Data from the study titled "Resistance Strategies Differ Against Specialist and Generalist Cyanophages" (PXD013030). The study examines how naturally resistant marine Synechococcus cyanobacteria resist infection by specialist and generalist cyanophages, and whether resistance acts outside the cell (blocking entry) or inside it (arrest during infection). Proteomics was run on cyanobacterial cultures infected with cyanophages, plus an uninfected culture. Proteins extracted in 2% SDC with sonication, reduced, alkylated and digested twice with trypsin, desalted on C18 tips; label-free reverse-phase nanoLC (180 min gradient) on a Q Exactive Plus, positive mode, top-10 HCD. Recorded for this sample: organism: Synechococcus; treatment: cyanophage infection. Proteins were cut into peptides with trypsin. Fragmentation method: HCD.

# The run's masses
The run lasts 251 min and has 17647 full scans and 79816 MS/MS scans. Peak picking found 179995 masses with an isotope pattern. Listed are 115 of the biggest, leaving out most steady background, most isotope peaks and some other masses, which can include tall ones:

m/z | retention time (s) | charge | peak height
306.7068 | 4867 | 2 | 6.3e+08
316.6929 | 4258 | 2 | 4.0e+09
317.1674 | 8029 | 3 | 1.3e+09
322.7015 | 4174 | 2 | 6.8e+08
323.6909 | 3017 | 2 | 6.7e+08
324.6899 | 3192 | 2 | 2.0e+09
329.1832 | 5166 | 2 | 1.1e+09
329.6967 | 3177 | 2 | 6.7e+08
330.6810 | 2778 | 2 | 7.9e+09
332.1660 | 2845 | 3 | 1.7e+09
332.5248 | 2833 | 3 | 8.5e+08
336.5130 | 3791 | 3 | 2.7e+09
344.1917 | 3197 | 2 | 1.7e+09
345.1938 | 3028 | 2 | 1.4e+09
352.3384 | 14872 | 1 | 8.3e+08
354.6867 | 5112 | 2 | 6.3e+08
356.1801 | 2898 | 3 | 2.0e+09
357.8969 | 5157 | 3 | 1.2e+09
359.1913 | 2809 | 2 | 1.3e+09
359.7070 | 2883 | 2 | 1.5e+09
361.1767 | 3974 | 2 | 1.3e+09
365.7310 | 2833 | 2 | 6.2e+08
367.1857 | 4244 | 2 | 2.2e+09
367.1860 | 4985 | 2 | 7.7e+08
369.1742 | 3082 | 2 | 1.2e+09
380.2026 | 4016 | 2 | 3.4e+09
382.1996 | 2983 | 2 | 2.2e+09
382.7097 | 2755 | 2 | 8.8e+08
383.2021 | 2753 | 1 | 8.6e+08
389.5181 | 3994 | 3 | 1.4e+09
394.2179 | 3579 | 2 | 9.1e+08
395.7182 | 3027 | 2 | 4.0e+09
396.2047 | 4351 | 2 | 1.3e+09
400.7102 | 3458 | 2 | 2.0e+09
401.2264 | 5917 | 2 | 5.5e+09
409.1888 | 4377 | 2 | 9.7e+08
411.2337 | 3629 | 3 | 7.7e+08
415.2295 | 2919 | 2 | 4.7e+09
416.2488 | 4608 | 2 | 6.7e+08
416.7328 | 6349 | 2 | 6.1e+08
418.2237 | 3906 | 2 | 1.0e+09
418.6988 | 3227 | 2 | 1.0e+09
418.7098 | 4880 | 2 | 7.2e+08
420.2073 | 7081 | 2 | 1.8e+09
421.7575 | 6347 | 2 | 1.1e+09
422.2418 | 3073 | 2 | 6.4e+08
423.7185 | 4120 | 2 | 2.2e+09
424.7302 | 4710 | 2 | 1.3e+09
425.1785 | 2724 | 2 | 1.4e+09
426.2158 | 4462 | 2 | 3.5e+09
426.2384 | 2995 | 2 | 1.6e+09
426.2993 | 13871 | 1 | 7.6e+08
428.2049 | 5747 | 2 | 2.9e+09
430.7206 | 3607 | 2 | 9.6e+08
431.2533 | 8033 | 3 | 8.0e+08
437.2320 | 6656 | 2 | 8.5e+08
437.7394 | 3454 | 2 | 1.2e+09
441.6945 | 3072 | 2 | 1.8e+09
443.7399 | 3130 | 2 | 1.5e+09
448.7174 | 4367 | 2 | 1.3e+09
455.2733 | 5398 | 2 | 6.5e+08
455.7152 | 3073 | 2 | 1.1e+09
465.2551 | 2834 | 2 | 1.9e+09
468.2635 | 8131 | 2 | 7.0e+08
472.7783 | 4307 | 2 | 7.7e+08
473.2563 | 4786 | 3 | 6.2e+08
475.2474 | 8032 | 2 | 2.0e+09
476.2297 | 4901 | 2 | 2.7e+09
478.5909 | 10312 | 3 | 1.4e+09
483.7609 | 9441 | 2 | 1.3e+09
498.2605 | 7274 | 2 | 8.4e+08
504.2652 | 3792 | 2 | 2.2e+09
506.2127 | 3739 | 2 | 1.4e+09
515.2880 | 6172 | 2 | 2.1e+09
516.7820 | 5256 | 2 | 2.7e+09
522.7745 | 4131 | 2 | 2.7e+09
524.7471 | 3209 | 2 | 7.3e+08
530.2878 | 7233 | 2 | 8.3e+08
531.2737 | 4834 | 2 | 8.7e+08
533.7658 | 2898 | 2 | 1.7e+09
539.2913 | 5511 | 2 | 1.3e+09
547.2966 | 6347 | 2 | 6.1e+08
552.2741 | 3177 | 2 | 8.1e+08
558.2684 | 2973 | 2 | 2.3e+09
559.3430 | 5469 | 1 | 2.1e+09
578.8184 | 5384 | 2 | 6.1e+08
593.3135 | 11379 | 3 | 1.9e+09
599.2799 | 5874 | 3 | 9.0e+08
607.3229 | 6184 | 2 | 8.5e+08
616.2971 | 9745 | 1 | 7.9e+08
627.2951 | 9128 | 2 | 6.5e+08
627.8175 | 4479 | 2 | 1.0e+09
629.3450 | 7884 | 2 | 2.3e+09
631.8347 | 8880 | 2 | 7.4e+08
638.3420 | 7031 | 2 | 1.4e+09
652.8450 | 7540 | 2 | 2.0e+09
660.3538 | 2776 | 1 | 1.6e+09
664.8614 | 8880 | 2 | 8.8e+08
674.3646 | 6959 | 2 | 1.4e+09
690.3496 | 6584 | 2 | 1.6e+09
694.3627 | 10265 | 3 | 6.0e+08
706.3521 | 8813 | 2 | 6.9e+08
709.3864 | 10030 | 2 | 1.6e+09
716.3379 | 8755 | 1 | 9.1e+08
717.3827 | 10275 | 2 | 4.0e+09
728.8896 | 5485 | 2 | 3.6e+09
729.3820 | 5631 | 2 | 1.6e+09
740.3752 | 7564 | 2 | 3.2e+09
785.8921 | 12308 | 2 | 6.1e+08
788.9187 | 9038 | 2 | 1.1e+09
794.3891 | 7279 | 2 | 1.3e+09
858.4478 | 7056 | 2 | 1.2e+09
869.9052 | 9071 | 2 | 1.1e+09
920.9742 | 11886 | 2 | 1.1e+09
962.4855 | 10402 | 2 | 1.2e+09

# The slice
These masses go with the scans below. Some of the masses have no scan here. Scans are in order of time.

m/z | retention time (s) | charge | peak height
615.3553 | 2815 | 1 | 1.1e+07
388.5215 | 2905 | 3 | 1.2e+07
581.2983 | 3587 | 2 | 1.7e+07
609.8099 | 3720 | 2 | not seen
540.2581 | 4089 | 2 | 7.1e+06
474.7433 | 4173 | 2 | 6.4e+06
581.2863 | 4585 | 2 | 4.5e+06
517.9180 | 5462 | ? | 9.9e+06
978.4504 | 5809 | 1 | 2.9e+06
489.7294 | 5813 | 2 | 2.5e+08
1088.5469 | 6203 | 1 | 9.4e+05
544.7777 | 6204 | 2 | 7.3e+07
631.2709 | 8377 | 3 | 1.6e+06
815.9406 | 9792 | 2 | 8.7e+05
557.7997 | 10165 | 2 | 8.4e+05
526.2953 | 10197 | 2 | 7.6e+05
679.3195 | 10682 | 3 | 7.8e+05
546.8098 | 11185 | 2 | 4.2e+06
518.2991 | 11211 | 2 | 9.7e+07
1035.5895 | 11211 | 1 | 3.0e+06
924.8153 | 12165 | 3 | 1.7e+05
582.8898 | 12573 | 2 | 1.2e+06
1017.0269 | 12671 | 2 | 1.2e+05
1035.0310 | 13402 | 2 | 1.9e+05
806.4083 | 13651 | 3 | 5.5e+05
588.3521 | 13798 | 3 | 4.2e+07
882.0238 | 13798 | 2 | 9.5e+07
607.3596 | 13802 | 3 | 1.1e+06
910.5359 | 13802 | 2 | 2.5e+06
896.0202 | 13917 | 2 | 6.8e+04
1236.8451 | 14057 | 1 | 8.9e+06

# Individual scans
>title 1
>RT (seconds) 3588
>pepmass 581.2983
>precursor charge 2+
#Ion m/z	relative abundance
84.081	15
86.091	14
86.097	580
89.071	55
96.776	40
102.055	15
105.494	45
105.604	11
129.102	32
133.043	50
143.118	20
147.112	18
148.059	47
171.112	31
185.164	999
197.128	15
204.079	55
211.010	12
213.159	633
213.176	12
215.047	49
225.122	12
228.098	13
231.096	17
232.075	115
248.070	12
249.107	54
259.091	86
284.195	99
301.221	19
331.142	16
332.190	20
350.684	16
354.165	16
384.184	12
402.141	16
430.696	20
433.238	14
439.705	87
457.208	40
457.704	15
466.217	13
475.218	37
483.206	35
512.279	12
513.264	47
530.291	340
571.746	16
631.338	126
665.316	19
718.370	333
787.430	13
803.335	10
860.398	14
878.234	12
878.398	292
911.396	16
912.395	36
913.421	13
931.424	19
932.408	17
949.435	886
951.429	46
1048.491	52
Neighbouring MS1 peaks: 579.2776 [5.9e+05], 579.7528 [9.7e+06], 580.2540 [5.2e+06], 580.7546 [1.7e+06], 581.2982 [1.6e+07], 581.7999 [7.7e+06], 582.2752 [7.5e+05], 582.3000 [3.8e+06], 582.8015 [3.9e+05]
Identified fragments: y1 = 147.112 | y3 = 332.190 | y4 = 433.238 | y5 = 530.291 | y6 = 631.338 | y7 = 718.370 | y8 = 878.398 | y8(2+) = 439.705 | y9 = 949.435 | y9(2+) = 475.218 | b2 = 213.159 | b3 = 284.195 | y1-H2O = 129.102 | y5-H2O = 512.279 | y5-NH3 = 513.264 | y7-H2O(2+) = 350.684 | y8-H2O(2+) = 430.696 | y9-H2O = 931.424 | y9-NH3 = 932.408 | y9-H2O(2+) = 466.217 | a2 = 185.164 | VA-CO internal = 143.118 | VA internal = 171.112 | AC(cam)-CO internal = 204.079 | AC(cam) internal = 232.075 | C(cam)S internal = 248.070 | VAC(cam) internal = 331.142 | PTNA internal = 384.184 | immonium K-NH3 = 84.081 | immonium L/I = 86.097 | immonium C(cam) = 133.043
Peptide call: IVAC(cam)STPTNAK [confident]

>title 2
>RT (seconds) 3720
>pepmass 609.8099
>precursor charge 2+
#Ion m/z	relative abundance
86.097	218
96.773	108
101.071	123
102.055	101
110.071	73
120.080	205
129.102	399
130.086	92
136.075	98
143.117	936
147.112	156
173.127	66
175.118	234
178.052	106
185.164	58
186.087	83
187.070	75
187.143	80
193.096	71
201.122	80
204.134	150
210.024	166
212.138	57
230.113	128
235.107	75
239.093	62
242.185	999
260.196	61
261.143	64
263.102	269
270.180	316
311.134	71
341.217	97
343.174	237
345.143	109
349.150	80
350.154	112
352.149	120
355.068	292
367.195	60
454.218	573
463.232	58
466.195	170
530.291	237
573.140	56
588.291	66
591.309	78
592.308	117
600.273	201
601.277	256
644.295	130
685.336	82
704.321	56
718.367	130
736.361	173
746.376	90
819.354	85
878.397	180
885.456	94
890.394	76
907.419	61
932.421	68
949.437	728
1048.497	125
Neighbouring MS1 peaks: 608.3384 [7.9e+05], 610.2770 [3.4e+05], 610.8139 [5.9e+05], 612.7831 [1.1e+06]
Against scan 1, the neutral mass is about 57.02 Da heavier. Recurring here: scan 1's y1, y5, y7, y8 and y9. Shifted by that mass: that scan's b2 to 270.180, b3 to 341.217.
Identified fragments: y1 = 147.112 | y5 = 530.291 | y7 = 718.367 | y8 = 878.397 | y9 = 949.437 | y10 = 1048.497 | b2 = 270.180 | b3 = 341.217 | y1-H2O = 129.102 | y1-NH3 = 130.086 | y2-NH3 = 201.122 | y9-NH3 = 932.421 | a1 = 143.117 | a2 = 242.185 | NA internal = 186.087 | immonium L/I = 86.097
Peptide call: (cam)-IVAC(cam)STPTNAK [likely]

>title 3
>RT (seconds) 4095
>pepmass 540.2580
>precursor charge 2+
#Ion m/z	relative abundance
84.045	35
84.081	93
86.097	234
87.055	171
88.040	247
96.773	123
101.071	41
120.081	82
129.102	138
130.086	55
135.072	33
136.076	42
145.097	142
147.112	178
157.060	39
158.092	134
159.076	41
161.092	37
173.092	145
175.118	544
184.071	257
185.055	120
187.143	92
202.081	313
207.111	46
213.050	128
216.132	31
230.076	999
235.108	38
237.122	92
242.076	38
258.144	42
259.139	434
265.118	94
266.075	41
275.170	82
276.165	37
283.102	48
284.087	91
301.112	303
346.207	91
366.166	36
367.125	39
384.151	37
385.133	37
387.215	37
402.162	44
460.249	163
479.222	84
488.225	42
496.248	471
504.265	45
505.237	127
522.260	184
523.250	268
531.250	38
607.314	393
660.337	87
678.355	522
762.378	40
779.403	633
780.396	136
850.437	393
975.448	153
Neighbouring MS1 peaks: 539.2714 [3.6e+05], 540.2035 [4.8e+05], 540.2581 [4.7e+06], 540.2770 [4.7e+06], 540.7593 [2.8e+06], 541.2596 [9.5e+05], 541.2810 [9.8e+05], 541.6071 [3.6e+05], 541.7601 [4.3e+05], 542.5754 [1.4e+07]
Identified fragments: y1 = 147.112 | y2 = 275.170 | y3 = 346.207 | y4 = 460.249 | y5 = 607.314 | y6 = 678.355 | y7 = 779.403 | y8 = 850.437 | b2 = 230.076 | b3 = 301.112 | b4 = 402.162 | y1-H2O = 129.102 | y1-NH3 = 130.086 | y2-NH3 = 258.144 | y7-NH3 = 762.378 | b2-NH3 = 213.050 | b3-H2O = 283.102 | b3-NH3 = 284.087 | b4-H2O = 384.151 | b4-NH3 = 385.133 | a1 = 87.055 | a2 = 202.081 | precursor-H2O(2+) = 531.250 | AT-CO internal = 145.097 | AT internal = 173.092 | immonium Q-NH3 = 84.045 | immonium K-NH3 = 84.081 | immonium D = 88.040 | immonium Q = 101.071 | immonium F = 120.081
Peptide call: NDATAFNAQK [confident]

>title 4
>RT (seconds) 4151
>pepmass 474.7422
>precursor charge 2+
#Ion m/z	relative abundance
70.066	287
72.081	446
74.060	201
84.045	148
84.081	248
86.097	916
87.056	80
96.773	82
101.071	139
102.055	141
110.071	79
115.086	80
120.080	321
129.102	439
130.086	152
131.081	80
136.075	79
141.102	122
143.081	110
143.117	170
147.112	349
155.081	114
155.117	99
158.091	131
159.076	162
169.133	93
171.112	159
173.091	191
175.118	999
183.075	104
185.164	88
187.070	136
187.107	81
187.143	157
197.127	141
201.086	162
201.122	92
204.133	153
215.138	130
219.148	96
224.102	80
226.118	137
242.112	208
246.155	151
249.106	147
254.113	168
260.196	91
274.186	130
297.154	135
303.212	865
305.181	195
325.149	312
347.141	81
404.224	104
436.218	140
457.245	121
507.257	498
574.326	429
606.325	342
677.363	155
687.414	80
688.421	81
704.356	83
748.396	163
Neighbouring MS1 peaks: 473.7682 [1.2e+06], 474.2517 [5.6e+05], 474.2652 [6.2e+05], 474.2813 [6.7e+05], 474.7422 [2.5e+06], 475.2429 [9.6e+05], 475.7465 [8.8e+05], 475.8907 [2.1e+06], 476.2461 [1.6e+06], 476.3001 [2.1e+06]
Identified fragments: y1 = 147.112 | y2 = 204.133 | y3 = 305.181 | y4 = 436.218 | y5 = 507.257 | y6 = 606.325 | y7 = 677.363 | y8 = 748.396 | b2 = 201.086 | y1-H2O = 129.102 | y1-NH3 = 130.086 | y2-NH3 = 187.107 | b2-H2O = 183.075 | b3-H2O = 254.113 | b4-H2O = 325.149 | a1 = 102.055 | a2 = 173.091 | immonium V = 72.081 | immonium T = 74.060 | immonium E-H2O = 84.045 | immonium K-NH3 = 84.081
Peptide call: EAAAVAMTGK [confident]

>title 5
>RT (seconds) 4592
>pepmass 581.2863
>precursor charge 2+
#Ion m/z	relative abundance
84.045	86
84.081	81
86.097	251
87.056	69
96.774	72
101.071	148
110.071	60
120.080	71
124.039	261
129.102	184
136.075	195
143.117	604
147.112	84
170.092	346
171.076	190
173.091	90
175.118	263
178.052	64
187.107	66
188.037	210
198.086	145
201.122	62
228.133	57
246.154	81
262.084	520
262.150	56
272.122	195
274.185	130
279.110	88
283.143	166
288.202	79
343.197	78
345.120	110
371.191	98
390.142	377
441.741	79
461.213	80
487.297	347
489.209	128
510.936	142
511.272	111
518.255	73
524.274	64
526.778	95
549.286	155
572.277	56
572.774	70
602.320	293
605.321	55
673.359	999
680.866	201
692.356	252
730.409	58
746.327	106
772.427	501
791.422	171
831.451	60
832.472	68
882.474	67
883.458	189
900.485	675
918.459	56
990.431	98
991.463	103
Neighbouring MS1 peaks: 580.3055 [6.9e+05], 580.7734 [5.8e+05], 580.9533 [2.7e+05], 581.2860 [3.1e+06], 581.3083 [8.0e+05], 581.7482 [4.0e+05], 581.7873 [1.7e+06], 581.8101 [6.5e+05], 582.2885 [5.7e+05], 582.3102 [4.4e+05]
Identified fragments: y1 = 175.118 | y2 = 288.202 | y4 = 487.297 | y5 = 602.320 | y6 = 673.359 | y7 = 772.427 | y8 = 900.485 | b2 = 262.084 | b3 = 390.142 | b4 = 489.209 | y8-H2O = 882.474 | y8-NH3 = 883.458 | y8-H2O(2+) = 441.741 | b2-CH4SO = 198.086 | a1 = 87.056 | a4 = 461.213 | precursor-CH4SO(2+) = 549.286 | precursor-H2O(2+) = 572.277 | precursor-NH3(2+) = 572.774 | QV internal = 228.133 | immonium Q-NH3 = 84.045 | immonium L/I = 86.097 | immonium Q = 101.071
Peptide call: (cam)-GM(ox)QVADAQLR [probable]

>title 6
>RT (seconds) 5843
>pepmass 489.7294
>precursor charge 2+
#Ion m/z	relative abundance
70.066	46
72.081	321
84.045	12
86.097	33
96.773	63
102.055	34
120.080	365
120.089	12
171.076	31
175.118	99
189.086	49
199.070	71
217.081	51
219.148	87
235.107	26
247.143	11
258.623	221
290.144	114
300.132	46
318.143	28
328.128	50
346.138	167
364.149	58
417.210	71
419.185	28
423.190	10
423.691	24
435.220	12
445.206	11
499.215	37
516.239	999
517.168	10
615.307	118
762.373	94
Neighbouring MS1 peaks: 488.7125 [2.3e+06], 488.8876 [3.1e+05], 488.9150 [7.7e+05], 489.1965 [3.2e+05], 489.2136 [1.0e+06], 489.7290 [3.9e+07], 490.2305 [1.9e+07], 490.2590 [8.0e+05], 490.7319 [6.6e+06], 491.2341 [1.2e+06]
Identified fragments: y1 = 175.118 | y2 = 290.144 | y3 = 419.185 | y4 = 516.239 | y4(2+) = 258.623 | y5 = 615.307 | y6 = 762.373 | b2 = 217.081 | b3 = 364.149 | y4-NH3 = 499.215 | b2-H2O = 199.070 | b3-H2O = 346.138 | b4-H2O = 445.206 | a1 = 102.055 | a2 = 189.086 | FV-CO internal = 219.148 | SF internal = 235.107 | FV internal = 247.143 | immonium P = 70.066 | immonium V = 72.081 | immonium E-H2O = 84.045 | immonium F = 120.080
Peptide call: ESFVPEDR [confident]

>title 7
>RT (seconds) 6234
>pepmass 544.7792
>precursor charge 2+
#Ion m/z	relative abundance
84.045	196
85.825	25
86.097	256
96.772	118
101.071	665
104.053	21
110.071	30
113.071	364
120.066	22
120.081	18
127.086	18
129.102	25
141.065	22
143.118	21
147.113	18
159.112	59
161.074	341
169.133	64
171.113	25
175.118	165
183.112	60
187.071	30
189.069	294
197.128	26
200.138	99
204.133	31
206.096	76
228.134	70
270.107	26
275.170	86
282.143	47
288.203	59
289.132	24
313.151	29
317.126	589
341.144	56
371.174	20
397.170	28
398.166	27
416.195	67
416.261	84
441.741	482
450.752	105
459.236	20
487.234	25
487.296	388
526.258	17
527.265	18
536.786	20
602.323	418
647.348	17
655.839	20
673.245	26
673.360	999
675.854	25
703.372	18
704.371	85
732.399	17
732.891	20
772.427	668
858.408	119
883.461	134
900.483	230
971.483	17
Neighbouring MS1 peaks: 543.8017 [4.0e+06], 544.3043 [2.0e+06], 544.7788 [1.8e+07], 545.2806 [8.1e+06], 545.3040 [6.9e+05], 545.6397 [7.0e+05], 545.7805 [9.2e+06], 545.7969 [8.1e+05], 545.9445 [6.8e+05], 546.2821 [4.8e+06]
Relative to scan 5, this peptide measures about 73.01 Da lighter. Recurring here: scan 5's y1, y2, y4, y5, y6, y7 and y8. Shifted by that mass: scan 5's b2 to 189.069, b3 to 317.126, b4 to 416.195.
Identified fragments: y1 = 175.118 | y2 = 288.203 | y3 = 416.261 | y4 = 487.296 | y5 = 602.323 | y6 = 673.360 | y7 = 772.427 | y8 = 900.483 | y8(2+) = 450.752 | b2 = 189.069 | b3 = 317.126 | b4 = 416.195 | b5 = 487.234 | y8-NH3 = 883.461 | y8-H2O(2+) = 441.741 | a2 = 161.074 | a3 = 289.132 | a5 = 459.236 | VA-CO internal = 143.118 | VA internal = 171.113 | AD internal = 187.071 | QV-CO internal = 200.138 | QV internal = 228.134 | immonium Q-NH3 = 84.045 | immonium L/I = 86.097 | immonium Q = 101.071 | immonium M = 104.053
Peptide call: GMQVADAQLR [confident]

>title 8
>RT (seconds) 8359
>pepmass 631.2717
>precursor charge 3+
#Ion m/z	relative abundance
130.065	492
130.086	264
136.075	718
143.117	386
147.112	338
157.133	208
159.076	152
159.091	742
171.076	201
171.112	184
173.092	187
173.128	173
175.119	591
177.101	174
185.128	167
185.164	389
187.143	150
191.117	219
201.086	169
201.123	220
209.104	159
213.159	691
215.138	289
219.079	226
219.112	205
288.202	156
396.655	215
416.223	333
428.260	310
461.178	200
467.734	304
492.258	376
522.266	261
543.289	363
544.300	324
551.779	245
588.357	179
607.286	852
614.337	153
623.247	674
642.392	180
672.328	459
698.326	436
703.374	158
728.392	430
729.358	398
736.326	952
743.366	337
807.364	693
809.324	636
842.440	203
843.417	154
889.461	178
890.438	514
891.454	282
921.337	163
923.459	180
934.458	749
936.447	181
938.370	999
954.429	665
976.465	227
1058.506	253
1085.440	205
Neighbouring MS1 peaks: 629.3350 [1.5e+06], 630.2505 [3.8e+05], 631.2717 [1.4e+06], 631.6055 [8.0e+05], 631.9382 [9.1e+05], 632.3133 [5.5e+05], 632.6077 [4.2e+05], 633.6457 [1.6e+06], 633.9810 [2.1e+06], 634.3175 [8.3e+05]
Identified fragments: y1 = 175.119 | y4 = 492.258 | y5 = 607.286 | y6 = 736.326 | y7 = 807.364 | y8 = 954.429 | b2 = 209.104 | b6 = 623.247 | b7 = 809.324 | b8 = 938.370 | b9 = 1085.440 | y4-CH4SO = 428.260 | y5-CH4SO = 543.289 | y6-CH4SO = 672.328 | y7-CH4SO = 743.366 | y8-CH4SO = 890.438 | b7-NH3(2+) = 396.655 | b8-NH3 = 921.337 | b8-NH3(2+) = 461.178 | immonium W = 159.091
Peptide call: AHGNENWEFAEN(deam)GLM(ox)R [confident]

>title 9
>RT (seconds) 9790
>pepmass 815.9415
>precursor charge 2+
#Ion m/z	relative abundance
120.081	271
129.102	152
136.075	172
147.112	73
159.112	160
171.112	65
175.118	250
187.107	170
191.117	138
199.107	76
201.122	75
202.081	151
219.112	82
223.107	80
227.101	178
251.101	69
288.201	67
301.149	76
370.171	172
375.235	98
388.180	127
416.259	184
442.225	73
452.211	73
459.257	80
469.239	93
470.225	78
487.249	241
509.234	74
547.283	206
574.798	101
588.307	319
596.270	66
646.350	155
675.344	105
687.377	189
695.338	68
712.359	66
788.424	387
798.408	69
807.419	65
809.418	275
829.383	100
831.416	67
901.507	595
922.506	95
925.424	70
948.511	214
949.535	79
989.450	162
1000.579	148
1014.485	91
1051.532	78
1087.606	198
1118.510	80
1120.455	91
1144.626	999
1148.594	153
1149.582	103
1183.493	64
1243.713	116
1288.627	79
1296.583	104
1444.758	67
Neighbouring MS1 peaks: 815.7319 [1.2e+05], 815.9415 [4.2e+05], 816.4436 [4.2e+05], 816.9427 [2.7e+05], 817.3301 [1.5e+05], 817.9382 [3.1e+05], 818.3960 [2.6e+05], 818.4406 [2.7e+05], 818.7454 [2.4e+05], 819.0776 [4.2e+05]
Identified fragments: y1 = 175.118 | y4 = 416.259 | y6 = 588.307 | y7 = 687.377 | y8 = 788.424 | y9 = 901.507 | y10 = 1000.579 | y11 = 1087.606 | y12 = 1144.626 | y15 = 1444.758 | b2 = 187.107 | b4 = 388.180 | b5 = 487.249 | b4-H2O = 370.171 | b5-H2O = 469.239 | b5-NH3 = 470.225 | b8-H2O = 712.359 | a2 = 159.112 | a5 = 459.257 | precursor-NH3(2+) = 807.419 | GI internal = 171.112 | TV internal = 201.122 | SN internal = 202.081 | VSN internal = 301.149
Peptide call: SVSNVGSVLTVGDGIAR [confident]

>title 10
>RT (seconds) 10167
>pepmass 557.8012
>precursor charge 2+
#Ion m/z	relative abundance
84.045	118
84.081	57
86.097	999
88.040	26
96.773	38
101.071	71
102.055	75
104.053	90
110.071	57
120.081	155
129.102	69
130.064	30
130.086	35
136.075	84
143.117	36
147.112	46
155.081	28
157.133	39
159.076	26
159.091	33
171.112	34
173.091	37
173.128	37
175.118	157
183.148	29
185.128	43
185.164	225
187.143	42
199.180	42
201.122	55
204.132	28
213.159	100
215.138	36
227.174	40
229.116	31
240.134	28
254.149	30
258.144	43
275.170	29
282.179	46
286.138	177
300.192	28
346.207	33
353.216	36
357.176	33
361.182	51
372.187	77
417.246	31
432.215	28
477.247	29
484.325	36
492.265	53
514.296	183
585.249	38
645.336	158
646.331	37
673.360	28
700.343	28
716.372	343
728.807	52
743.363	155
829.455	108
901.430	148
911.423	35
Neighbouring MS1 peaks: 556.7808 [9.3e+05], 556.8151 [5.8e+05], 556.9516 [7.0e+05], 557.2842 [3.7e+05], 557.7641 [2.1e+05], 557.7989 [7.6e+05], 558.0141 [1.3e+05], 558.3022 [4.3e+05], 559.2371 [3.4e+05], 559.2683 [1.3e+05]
Identified fragments: y1 = 175.118 | y3 = 417.246 | y4 = 514.296 | y5 = 645.336 | y6 = 716.372 | y7 = 829.455 | b3 = 286.138 | a3 = 258.144 | LA-CO internal = 157.133 | LA internal = 185.128 | LL-CO internal = 199.180 | DL-CO internal = 201.122 | LL internal = 227.174 | DL internal = 229.116 | immonium E-H2O = 84.045 | immonium L/I = 86.097 | immonium D = 88.040 | immonium E = 102.055 | immonium M = 104.053
Peptide call: GDLLAMPLER [confident]

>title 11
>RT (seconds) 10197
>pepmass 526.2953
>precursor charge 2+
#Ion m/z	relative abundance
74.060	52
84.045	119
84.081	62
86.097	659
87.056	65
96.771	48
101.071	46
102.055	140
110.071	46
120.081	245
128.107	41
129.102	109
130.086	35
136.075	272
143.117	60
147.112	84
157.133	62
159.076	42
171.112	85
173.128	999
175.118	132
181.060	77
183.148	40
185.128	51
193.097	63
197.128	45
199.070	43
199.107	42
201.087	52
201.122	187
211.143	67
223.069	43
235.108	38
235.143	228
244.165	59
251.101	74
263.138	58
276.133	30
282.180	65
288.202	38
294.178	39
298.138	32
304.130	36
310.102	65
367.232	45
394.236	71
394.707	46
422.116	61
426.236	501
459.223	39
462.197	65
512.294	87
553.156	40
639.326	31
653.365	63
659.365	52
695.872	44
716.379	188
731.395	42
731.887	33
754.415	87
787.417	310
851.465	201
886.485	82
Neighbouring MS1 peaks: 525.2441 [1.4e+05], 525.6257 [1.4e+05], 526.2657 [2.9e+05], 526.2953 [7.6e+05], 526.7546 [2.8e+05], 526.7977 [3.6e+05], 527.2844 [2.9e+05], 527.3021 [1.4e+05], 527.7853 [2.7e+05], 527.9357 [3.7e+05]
Identified fragments: y1 = 147.112 | y2 = 294.178 | y5 = 653.365 | y6 = 754.415 | y7 = 851.465 | y7(2+) = 426.236 | b2 = 201.122 | y1-H2O = 129.102 | y1-NH3 = 130.086 | y7-CH4SO(2+) = 394.236 | a2 = 173.128 | PT-CO internal = 171.112 | IP-CO internal = 183.148 | PT internal = 199.107 | IP internal = 211.143 | PTLM(ox) internal = 459.223 | immonium T = 74.060 | immonium K-NH3 = 84.081 | immonium L/I = 86.097 | immonium F = 120.081
Peptide call: SIPTLM(ox)VFK [confident]

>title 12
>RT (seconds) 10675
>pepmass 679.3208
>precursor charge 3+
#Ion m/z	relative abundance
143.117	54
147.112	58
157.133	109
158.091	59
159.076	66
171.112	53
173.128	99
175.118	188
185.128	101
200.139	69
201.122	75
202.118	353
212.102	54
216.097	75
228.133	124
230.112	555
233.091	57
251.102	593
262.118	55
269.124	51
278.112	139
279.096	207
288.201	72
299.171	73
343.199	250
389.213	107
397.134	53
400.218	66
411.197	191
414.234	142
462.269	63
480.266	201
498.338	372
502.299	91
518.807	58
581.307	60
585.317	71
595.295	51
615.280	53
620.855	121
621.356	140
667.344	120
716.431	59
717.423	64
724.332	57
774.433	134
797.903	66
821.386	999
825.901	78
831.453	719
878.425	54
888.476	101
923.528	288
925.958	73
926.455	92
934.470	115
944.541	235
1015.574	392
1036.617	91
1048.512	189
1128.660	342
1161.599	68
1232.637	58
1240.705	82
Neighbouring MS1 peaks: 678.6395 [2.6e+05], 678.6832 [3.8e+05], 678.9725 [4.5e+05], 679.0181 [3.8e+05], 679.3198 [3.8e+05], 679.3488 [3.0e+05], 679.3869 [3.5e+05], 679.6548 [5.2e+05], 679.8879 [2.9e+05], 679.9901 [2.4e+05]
Identified fragments: y1 = 175.118 | y4 = 480.266 | y5 = 595.295 | y6 = 724.332 | y7 = 821.386 | y7(2+) = 411.197 | y8 = 934.470 | y9 = 1048.512 | y10 = 1161.599 | y10(2+) = 581.307 | y11 = 1232.637 | y12(2+) = 667.344 | y14(2+) = 797.903 | b2 = 279.096 | y1-NH3 = 158.091 | a2 = 251.102 | ALN internal = 299.171 | TALN internal = 400.218
Peptide call: DYYNFTALNIPEDHPAR [confident]

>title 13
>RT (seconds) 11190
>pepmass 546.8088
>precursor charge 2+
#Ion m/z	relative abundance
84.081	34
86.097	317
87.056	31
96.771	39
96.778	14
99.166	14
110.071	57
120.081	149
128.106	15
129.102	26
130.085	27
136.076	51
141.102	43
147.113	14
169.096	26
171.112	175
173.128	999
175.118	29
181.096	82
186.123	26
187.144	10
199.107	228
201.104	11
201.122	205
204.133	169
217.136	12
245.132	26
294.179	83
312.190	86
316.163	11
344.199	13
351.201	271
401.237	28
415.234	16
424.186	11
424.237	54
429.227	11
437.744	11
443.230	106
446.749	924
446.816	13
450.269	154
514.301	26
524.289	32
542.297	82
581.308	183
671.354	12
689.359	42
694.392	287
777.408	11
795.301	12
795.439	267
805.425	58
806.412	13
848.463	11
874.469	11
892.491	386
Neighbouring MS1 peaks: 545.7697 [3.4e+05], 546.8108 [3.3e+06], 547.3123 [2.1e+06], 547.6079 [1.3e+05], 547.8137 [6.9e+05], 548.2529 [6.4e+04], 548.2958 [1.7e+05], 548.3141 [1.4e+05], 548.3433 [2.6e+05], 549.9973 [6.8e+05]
Relative to scan 11, the neutral mass is about 41.03 Da heavier. The peaks in common include scan 11's b2. Shifted by that mass, divided by the ion's charge: that scan's y5 to 694.392, y6 to 795.439, y7 to 892.491, y7(2+) to 446.749.
Identified fragments: y1 = 204.133 | y2 = 351.201 | y3 = 450.269 | y4 = 581.308 | y5 = 694.392 | y6 = 795.439 | y7 = 892.491 | y7(2+) = 446.749 | b2 = 201.122 | y1-H2O = 186.123 | y7-H2O(2+) = 437.744 | a2 = 173.128 | PT-CO internal = 171.112 | PT-H2O internal = 181.096 | PT internal = 199.107 | LM-CO internal = 217.136 | LM internal = 245.132 | IPT-H2O internal = 294.179 | IPT internal = 312.190 | LMV internal = 344.199 | PTLM internal = 443.230 | PTLMV internal = 542.297 | immonium L/I = 86.097 | immonium F = 120.081
Peptide call: SIPTLMVFK(cam) [possible]

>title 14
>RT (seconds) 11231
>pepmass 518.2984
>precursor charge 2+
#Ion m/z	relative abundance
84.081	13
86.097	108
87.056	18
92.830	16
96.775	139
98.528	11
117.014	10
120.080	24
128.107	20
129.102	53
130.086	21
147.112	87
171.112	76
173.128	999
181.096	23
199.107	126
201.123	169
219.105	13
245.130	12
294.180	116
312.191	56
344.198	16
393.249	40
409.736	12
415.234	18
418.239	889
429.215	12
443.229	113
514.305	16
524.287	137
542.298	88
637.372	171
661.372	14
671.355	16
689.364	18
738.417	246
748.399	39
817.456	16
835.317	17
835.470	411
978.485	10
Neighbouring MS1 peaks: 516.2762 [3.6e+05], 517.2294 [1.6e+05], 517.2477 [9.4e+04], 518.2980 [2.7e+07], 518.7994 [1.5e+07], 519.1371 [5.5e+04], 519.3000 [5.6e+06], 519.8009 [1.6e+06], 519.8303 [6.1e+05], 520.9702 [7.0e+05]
Compared with scan 11, the neutral mass is about 15.99 Da lighter. Shared peaks include scan 11's b2, y1 and y2. Moved by the same mass, divided by the ion's charge: scan 11's y5 to 637.372, y6 to 738.417, y7 to 835.470, y7(2+) to 418.239.
Identified fragments: y1 = 147.112 | y2 = 294.180 | y3 = 393.249 | y4 = 524.287 | y5 = 637.372 | y6 = 738.417 | y7 = 835.470 | y7(2+) = 418.239 | b2 = 201.123 | y1-H2O = 129.102 | y1-NH3 = 130.086 | y7-H2O = 817.456 | a2 = 173.128 | PT-CO internal = 171.112 | PT-H2O internal = 181.096 | PT internal = 199.107 | LM internal = 245.130 | IPT internal = 312.191 | LMV internal = 344.198 | PTLM internal = 443.229 | PTLMV internal = 542.298 | PTLMVF internal = 689.364 | immonium K-NH3 = 84.081 | immonium L/I = 86.097 | immonium F = 120.080
Peptide call: SIPTLMVFK [confident]

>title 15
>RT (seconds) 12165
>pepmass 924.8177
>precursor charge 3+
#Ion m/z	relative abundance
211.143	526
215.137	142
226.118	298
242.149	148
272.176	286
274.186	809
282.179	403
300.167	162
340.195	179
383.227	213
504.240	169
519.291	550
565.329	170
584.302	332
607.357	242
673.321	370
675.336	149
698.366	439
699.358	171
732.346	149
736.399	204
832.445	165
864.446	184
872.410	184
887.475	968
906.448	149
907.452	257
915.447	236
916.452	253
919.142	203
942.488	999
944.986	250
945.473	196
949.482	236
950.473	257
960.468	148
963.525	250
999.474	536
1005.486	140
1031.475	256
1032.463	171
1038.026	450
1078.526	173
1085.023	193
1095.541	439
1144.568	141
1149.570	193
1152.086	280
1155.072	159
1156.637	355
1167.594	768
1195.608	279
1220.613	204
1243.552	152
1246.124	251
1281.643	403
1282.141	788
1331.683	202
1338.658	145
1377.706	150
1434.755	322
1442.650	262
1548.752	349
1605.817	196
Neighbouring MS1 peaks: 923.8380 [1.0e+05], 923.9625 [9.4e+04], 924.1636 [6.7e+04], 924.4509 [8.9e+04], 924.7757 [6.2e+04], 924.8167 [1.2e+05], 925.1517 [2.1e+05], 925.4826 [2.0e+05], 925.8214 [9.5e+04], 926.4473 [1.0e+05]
Identified fragments: y2 = 274.186 | y4 = 504.240 | y6 = 732.346 | y8 = 942.488 | y10 = 1167.594 | y10(2+) = 584.302 | y13 = 1434.755 | y16(2+) = 887.475 | y17(2+) = 944.986 | y18(2+) = 1038.026 | y19(2+) = 1095.541 | y20(2+) = 1152.086 | y21(2+) = 1195.608 | y22(2+) = 1246.124 | y23(2+) = 1281.643 | b2 = 211.143 | b3 = 282.179 | b4 = 383.227 | b7 = 698.366 | b9 = 999.474 | b12 = 1338.658 | b15 = 1605.817 | b6-H2O = 565.329 | b10-H2O = 1078.526 | b17-NH3(2+) = 907.452 | precursor-NH3(3+) = 919.142 | PQ internal = 226.118 | NKG internal = 300.167 | PNK internal = 340.195 | PNKGPL internal = 607.357 | y23(2+)+i = 1282.141
Peptide call: PLATSLDWDPNKGPLPQPLIDDDVR [probable]

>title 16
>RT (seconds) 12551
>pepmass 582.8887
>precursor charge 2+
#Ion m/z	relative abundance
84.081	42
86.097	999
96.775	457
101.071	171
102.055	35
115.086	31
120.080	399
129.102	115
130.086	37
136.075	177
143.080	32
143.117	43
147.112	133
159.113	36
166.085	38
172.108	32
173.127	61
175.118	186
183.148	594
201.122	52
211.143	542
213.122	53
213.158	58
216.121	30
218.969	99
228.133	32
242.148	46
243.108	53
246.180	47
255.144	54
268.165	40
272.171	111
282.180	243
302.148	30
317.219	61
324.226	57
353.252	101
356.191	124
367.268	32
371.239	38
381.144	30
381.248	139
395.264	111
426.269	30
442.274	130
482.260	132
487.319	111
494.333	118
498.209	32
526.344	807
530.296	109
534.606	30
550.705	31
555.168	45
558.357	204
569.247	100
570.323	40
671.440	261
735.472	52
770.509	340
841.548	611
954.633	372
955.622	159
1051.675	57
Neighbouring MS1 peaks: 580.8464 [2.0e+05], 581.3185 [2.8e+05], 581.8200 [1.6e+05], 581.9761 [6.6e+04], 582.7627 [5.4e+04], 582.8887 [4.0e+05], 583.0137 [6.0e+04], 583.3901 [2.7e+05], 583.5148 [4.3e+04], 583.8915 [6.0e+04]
Identified fragments: y1 = 147.112 | y2 = 246.180 | y3 = 317.219 | y5 = 487.319 | y6 = 558.357 | y7 = 671.440 | y8 = 770.509 | y9 = 841.548 | y10 = 954.633 | y11 = 1051.675 | y11(2+) = 526.344 | b2 = 211.143 | b3 = 324.226 | b4 = 395.264 | b5 = 494.333 | b8 = 735.472 | y1-H2O = 129.102 | y1-NH3 = 130.086 | a2 = 183.148 | a4 = 367.268 | VL internal = 213.158 | LAG internal = 242.148 | PLA internal = 282.180 | PLAV internal = 381.248 | immonium K-NH3 = 84.081 | immonium L/I = 86.097
Peptide call: IPLAVLAGIAVK [confident]

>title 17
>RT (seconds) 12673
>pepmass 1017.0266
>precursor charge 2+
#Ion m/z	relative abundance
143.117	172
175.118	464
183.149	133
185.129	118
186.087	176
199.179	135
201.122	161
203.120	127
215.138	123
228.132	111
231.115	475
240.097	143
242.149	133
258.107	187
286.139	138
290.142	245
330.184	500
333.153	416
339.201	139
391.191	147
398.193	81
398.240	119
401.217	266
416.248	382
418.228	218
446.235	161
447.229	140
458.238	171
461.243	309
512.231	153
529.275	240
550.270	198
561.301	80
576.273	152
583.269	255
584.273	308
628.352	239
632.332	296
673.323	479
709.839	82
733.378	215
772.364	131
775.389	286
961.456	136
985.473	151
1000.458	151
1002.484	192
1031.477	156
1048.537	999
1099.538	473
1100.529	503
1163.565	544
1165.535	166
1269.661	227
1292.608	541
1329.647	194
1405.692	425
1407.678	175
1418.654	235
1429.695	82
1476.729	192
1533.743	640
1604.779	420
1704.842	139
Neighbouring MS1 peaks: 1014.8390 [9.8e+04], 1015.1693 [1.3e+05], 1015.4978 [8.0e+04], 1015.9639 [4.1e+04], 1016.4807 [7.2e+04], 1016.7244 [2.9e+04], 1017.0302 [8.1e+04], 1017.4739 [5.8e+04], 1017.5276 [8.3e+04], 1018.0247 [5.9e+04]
Identified fragments: y1 = 175.118 | y3 = 391.191 | y5 = 561.301 | y6 = 632.332 | y7 = 733.378 | y10 = 1048.537 | y11 = 1163.565 | y12 = 1292.608 | y13 = 1405.692 | y14 = 1476.729 | y15 = 1533.743 | y16 = 1604.779 | b2 = 231.115 | b3 = 330.184 | b7 = 628.352 | a2 = 203.120 | VAG internal = 228.132 | GAL internal = 242.149 | MVVA internal = 401.217
Peptide call: VMVVAGALEDPFATAGLSER [probable]

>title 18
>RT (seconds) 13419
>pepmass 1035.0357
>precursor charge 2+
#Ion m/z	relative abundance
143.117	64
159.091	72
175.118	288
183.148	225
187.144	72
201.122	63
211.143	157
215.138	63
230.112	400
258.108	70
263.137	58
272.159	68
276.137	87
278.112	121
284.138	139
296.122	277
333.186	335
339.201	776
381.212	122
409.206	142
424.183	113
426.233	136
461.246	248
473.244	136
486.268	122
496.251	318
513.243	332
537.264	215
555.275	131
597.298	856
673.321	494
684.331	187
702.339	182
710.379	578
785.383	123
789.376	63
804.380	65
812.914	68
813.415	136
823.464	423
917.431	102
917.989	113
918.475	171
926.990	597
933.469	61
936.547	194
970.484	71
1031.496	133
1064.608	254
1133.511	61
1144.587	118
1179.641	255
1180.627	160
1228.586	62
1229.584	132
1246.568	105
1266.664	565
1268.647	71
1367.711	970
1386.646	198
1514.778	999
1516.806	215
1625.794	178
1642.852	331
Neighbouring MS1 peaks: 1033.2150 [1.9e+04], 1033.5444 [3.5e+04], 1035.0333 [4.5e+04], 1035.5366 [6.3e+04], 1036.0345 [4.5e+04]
Identified fragments: y1 = 175.118 | y3 = 333.186 | y4 = 496.251 | y5 = 597.298 | y6 = 710.379 | y7 = 823.464 | y8 = 936.547 | y9 = 1064.608 | y10 = 1179.641 | y11 = 1266.664 | y12 = 1367.711 | y13 = 1514.778 | y16(2+) = 926.990 | b5 = 555.275 | b6 = 702.339 | b10 = 1133.511 | y14-H2O(2+) = 812.914 | y14-NH3(2+) = 813.415 | y16-H2O(2+) = 917.989 | y16-NH3(2+) = 918.475 | b3-H2O = 296.122 | b4-H2O = 409.206 | b5-H2O = 537.264 | b6-H2O = 684.331 | b7-H2O = 785.383 | b11-H2O = 1228.586 | PL-CO internal = 183.148 | LT-CO internal = 187.144 | PL internal = 211.143 | LT internal = 215.138 | PLQ internal = 339.201 | SPLQ internal = 426.233 | PLQF internal = 486.268
Peptide call: ESPLQFTSDQLLLTYGTR [probable]

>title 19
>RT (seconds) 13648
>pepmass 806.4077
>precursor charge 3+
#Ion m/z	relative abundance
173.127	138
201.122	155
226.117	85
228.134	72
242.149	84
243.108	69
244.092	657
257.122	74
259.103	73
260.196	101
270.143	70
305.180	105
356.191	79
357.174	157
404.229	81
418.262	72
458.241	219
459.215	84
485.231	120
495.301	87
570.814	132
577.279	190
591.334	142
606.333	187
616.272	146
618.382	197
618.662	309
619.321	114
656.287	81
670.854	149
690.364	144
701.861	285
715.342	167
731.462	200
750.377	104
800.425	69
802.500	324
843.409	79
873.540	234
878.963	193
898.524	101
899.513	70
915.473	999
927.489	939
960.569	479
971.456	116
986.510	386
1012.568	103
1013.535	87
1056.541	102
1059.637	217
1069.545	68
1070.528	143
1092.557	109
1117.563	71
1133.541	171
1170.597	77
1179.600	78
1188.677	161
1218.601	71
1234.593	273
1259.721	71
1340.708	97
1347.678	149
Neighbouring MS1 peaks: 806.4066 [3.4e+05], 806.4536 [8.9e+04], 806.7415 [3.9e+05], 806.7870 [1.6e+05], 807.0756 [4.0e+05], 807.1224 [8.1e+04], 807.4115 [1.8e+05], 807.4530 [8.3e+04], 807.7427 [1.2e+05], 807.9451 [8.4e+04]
Identified fragments: y2 = 260.196 | y5 = 577.279 | y6 = 690.364 | y8 = 915.473 | y8(2+) = 458.241 | y9 = 986.510 | y10 = 1133.541 | y11 = 1234.593 | y12 = 1347.678 | b2 = 244.092 | b3 = 357.174 | b4 = 485.231 | b5 = 616.272 | b6 = 715.342 | b8 = 971.456 | b9 = 1070.528 | y10-CH4SO = 1069.545 | y11-CH4SO = 1170.597 | VQQ internal = 356.191 | PQISDD internal = 656.287
Peptide call: DQIQMVQQVLTM(ox)APQISDDLK [confident]

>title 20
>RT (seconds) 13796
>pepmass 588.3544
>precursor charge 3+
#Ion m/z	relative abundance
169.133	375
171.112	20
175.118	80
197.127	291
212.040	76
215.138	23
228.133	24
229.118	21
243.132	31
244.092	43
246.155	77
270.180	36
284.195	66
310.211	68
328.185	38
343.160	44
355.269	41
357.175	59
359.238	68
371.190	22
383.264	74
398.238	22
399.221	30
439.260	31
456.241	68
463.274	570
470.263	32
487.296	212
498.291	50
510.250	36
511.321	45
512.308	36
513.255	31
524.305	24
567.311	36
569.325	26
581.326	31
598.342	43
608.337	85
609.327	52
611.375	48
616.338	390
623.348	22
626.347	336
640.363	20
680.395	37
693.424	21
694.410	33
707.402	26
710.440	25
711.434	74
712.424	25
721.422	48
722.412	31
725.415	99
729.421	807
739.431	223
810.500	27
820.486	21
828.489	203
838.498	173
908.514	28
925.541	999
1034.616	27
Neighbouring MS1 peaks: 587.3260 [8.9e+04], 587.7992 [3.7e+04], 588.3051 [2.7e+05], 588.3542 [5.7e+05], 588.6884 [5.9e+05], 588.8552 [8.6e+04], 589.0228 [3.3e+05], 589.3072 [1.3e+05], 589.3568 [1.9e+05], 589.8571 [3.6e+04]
Identified fragments: y1 = 175.118 | y2 = 246.155 | y3 = 359.238 | y4 = 487.296 | y5 = 616.338 | y6 = 729.421 | y7 = 828.489 | y8 = 925.541 | y8(2+) = 463.274 | b2 = 171.112 | b3 = 284.195 | b4 = 383.264 | b5 = 511.321 | b6 = 626.347 | b7 = 739.431 | b8 = 838.498 | b10 = 1034.616 | y8-NH3 = 908.514 | b6-H2O = 608.337 | b6-NH3 = 609.327 | b7-H2O = 721.422 | b8-H2O = 820.486 | a4 = 355.269 | a7 = 711.434 | a8 = 810.500 | VP-CO internal = 169.133 | VP internal = 197.127 | LE-CO internal = 215.138 | VQ internal = 228.133 | DL internal = 229.118 | LE internal = 243.132 | QD internal = 244.092 | GLV internal = 270.180 | LVP internal = 310.211 | DLV internal = 328.185 | VQD internal = 343.160 | QDL internal = 357.175 | LEQ internal = 371.190 | GLVQ internal = 398.238 | LVQD internal = 456.241 | PVLEQ internal = 567.311 | PVLEQI internal = 680.395
Peptide call: IGLVQDLVPVLEQIAR [confident]

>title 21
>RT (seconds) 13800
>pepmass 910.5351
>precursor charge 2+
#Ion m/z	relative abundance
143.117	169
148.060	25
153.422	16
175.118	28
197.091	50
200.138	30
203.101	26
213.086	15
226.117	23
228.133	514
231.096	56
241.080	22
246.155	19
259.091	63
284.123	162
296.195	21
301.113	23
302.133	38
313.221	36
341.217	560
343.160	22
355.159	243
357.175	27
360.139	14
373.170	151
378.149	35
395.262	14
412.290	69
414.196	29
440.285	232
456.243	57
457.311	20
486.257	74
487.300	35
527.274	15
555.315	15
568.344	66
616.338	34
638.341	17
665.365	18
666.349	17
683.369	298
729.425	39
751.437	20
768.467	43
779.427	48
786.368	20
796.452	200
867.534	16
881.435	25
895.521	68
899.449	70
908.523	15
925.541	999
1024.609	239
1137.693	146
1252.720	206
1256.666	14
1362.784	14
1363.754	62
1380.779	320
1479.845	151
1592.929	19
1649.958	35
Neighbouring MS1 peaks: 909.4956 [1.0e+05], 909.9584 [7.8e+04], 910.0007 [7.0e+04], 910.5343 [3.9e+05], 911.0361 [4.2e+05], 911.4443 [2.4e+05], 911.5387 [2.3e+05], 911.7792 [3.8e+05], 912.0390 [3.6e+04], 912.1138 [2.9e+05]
Relative to scan 20, the neutral mass is about 57.01 Da heavier. The peaks in common include scan 20's y1, y2, y4, y5, y6 and y8. Moved by the same mass: that scan's b2 to 228.133, b3 to 341.217, b4 to 440.285, b5 to 568.344, b6 to 683.369.
Identified fragments: y1 = 175.118 | y2 = 246.155 | y4 = 487.300 | y5 = 616.338 | y6 = 729.425 | y8 = 925.541 | y9 = 1024.609 | y10 = 1137.693 | y11 = 1252.720 | y12 = 1380.779 | y13 = 1479.845 | y14 = 1592.929 | y15 = 1649.958 | b2 = 228.133 | b3 = 341.217 | b4 = 440.285 | b5 = 568.344 | b6 = 683.369 | b7 = 796.452 | b8 = 895.521 | y8-NH3 = 908.523 | y12-NH3 = 1363.754 | b6-NH3 = 666.349 | b7-NH3 = 779.427 | a1 = 143.117 | a2 = 200.138 | a3 = 313.221 | a4 = 412.290 | VPV internal = 296.195 | VQD internal = 343.160 | QDL internal = 357.175 | LVQD internal = 456.243
Peptide call: (cam)-IGLVQDLVPVLEQIAR [probable]

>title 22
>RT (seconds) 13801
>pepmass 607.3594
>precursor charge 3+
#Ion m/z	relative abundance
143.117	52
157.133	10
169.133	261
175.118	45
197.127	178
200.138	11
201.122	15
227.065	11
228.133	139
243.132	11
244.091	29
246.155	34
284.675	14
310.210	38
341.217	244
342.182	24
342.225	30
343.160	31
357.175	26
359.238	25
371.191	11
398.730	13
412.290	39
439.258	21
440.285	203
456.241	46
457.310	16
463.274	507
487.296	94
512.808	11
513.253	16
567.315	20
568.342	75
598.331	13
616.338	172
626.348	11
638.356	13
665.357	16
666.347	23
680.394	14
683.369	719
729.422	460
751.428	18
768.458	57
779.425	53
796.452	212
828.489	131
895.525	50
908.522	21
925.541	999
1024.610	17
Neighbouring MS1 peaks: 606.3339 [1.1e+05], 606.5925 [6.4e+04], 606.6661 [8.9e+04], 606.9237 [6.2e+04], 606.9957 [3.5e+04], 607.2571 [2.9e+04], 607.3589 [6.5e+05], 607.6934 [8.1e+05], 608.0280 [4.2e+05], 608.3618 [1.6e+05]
The same neutral mass as scan 21, at another charge and at about the same time. Recurring here: that scan's b8, y1, y2, y4, y5, y6, y8 and y9.
Identified fragments: y1 = 175.118 | y2 = 246.155 | y3 = 359.238 | y4 = 487.296 | y5 = 616.338 | y6 = 729.422 | y7 = 828.489 | y8 = 925.541 | y8(2+) = 463.274 | y9 = 1024.610 | y9(2+) = 512.808 | b2 = 228.133 | b3 = 341.217 | b4 = 440.285 | b5 = 568.342 | b6 = 683.369 | b7 = 796.452 | b8 = 895.525 | y5-H2O = 598.331 | y8-NH3 = 908.522 | b6-H2O = 665.357 | b6-NH3 = 666.347 | b7-NH3 = 779.425 | a1 = 143.117 | a2 = 200.138 | a4 = 412.290 | a7 = 768.458 | VP-CO internal = 169.133 | VP internal = 197.127 | LE internal = 243.132 | QD internal = 244.091 | LVP internal = 310.210 | VQD internal = 343.160 | QDL internal = 357.175 | LEQ internal = 371.191 | LVQD internal = 456.241 | PVLEQ internal = 567.315 | PVLEQI internal = 680.394
Peptide call: (cam)-IGLVQDLVPVLEQIAR [likely]

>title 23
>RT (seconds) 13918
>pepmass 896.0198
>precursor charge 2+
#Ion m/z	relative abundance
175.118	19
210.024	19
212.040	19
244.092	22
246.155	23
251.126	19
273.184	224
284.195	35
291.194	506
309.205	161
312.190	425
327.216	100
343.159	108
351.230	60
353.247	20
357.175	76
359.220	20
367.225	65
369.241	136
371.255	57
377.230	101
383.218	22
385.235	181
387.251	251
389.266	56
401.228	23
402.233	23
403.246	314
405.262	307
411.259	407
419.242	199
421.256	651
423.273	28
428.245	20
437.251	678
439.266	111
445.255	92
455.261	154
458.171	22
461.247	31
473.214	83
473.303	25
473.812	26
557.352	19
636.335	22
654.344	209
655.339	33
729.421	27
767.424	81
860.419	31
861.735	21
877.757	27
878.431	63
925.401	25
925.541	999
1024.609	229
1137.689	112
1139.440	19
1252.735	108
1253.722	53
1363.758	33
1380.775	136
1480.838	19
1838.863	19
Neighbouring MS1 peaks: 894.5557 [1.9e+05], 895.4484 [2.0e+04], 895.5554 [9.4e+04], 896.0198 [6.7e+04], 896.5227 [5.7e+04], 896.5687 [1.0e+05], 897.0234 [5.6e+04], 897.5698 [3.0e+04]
Relative to scan 20, this peptide measures about 27.98 Da heavier. The peaks in common include that scan's y1, y2, y6 and y8. Shifted by that mass: that scan's b6 to 654.344, b7 to 767.424.
Identified fragments: y1 = 175.118 | y2 = 246.155 | y6 = 729.421 | y8 = 925.541 | y9 = 1024.609 | y10 = 1137.689 | y12 = 1380.775 | b3 = 312.190 | b4 = 411.259 | b6 = 654.344 | b7 = 767.424 | y12-NH3 = 1363.758 | b6-H2O = 636.335 | a3 = 284.195 | VQD internal = 343.159 | QDL internal = 357.175
Peptide call: (fo)-IGLVQDLVPVLEQIAR [probable]

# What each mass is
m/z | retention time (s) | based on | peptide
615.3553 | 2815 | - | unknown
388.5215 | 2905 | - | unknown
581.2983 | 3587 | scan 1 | IVAC(cam)STPTNAK
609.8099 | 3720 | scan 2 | (cam)-IVAC(cam)STPTNAK (uncertain)
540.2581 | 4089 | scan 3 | NDATAFNAQK
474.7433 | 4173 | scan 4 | EAAAVAMTGK
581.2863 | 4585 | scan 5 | (cam)-GM(ox)QVADAQLR
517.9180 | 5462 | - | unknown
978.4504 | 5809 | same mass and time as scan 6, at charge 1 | ESFVPEDR
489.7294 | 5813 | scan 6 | ESFVPEDR
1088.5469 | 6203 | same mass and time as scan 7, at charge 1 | GMQVADAQLR
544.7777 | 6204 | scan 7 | GMQVADAQLR
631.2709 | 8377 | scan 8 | AHGNENWEFAEN(deam)GLM(ox)R
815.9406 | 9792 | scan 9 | SVSNVGSVLTVGDGIAR
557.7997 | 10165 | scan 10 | GDLLAMPLER
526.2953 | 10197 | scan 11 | SIPTLM(ox)VFK
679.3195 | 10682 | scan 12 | DYYNFTALNIPEDHPAR
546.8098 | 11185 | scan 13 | SIPTLMVFK(cam) (uncertain)
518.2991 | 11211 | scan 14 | SIPTLMVFK
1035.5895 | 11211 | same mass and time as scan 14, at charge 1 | SIPTLMVFK
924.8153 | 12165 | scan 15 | PLATSLDWDPNKGPLPQPLIDDDVR
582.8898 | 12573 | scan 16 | IPLAVLAGIAVK
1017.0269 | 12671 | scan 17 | VMVVAGALEDPFATAGLSER
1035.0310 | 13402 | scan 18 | ESPLQFTSDQLLLTYGTR
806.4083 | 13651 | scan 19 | DQIQMVQQVLTM(ox)APQISDDLK
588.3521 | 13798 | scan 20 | IGLVQDLVPVLEQIAR
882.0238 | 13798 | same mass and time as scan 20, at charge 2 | IGLVQDLVPVLEQIAR
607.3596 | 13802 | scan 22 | (cam)-IGLVQDLVPVLEQIAR (uncertain)
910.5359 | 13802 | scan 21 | (cam)-IGLVQDLVPVLEQIAR
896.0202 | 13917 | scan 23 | (fo)-IGLVQDLVPVLEQIAR
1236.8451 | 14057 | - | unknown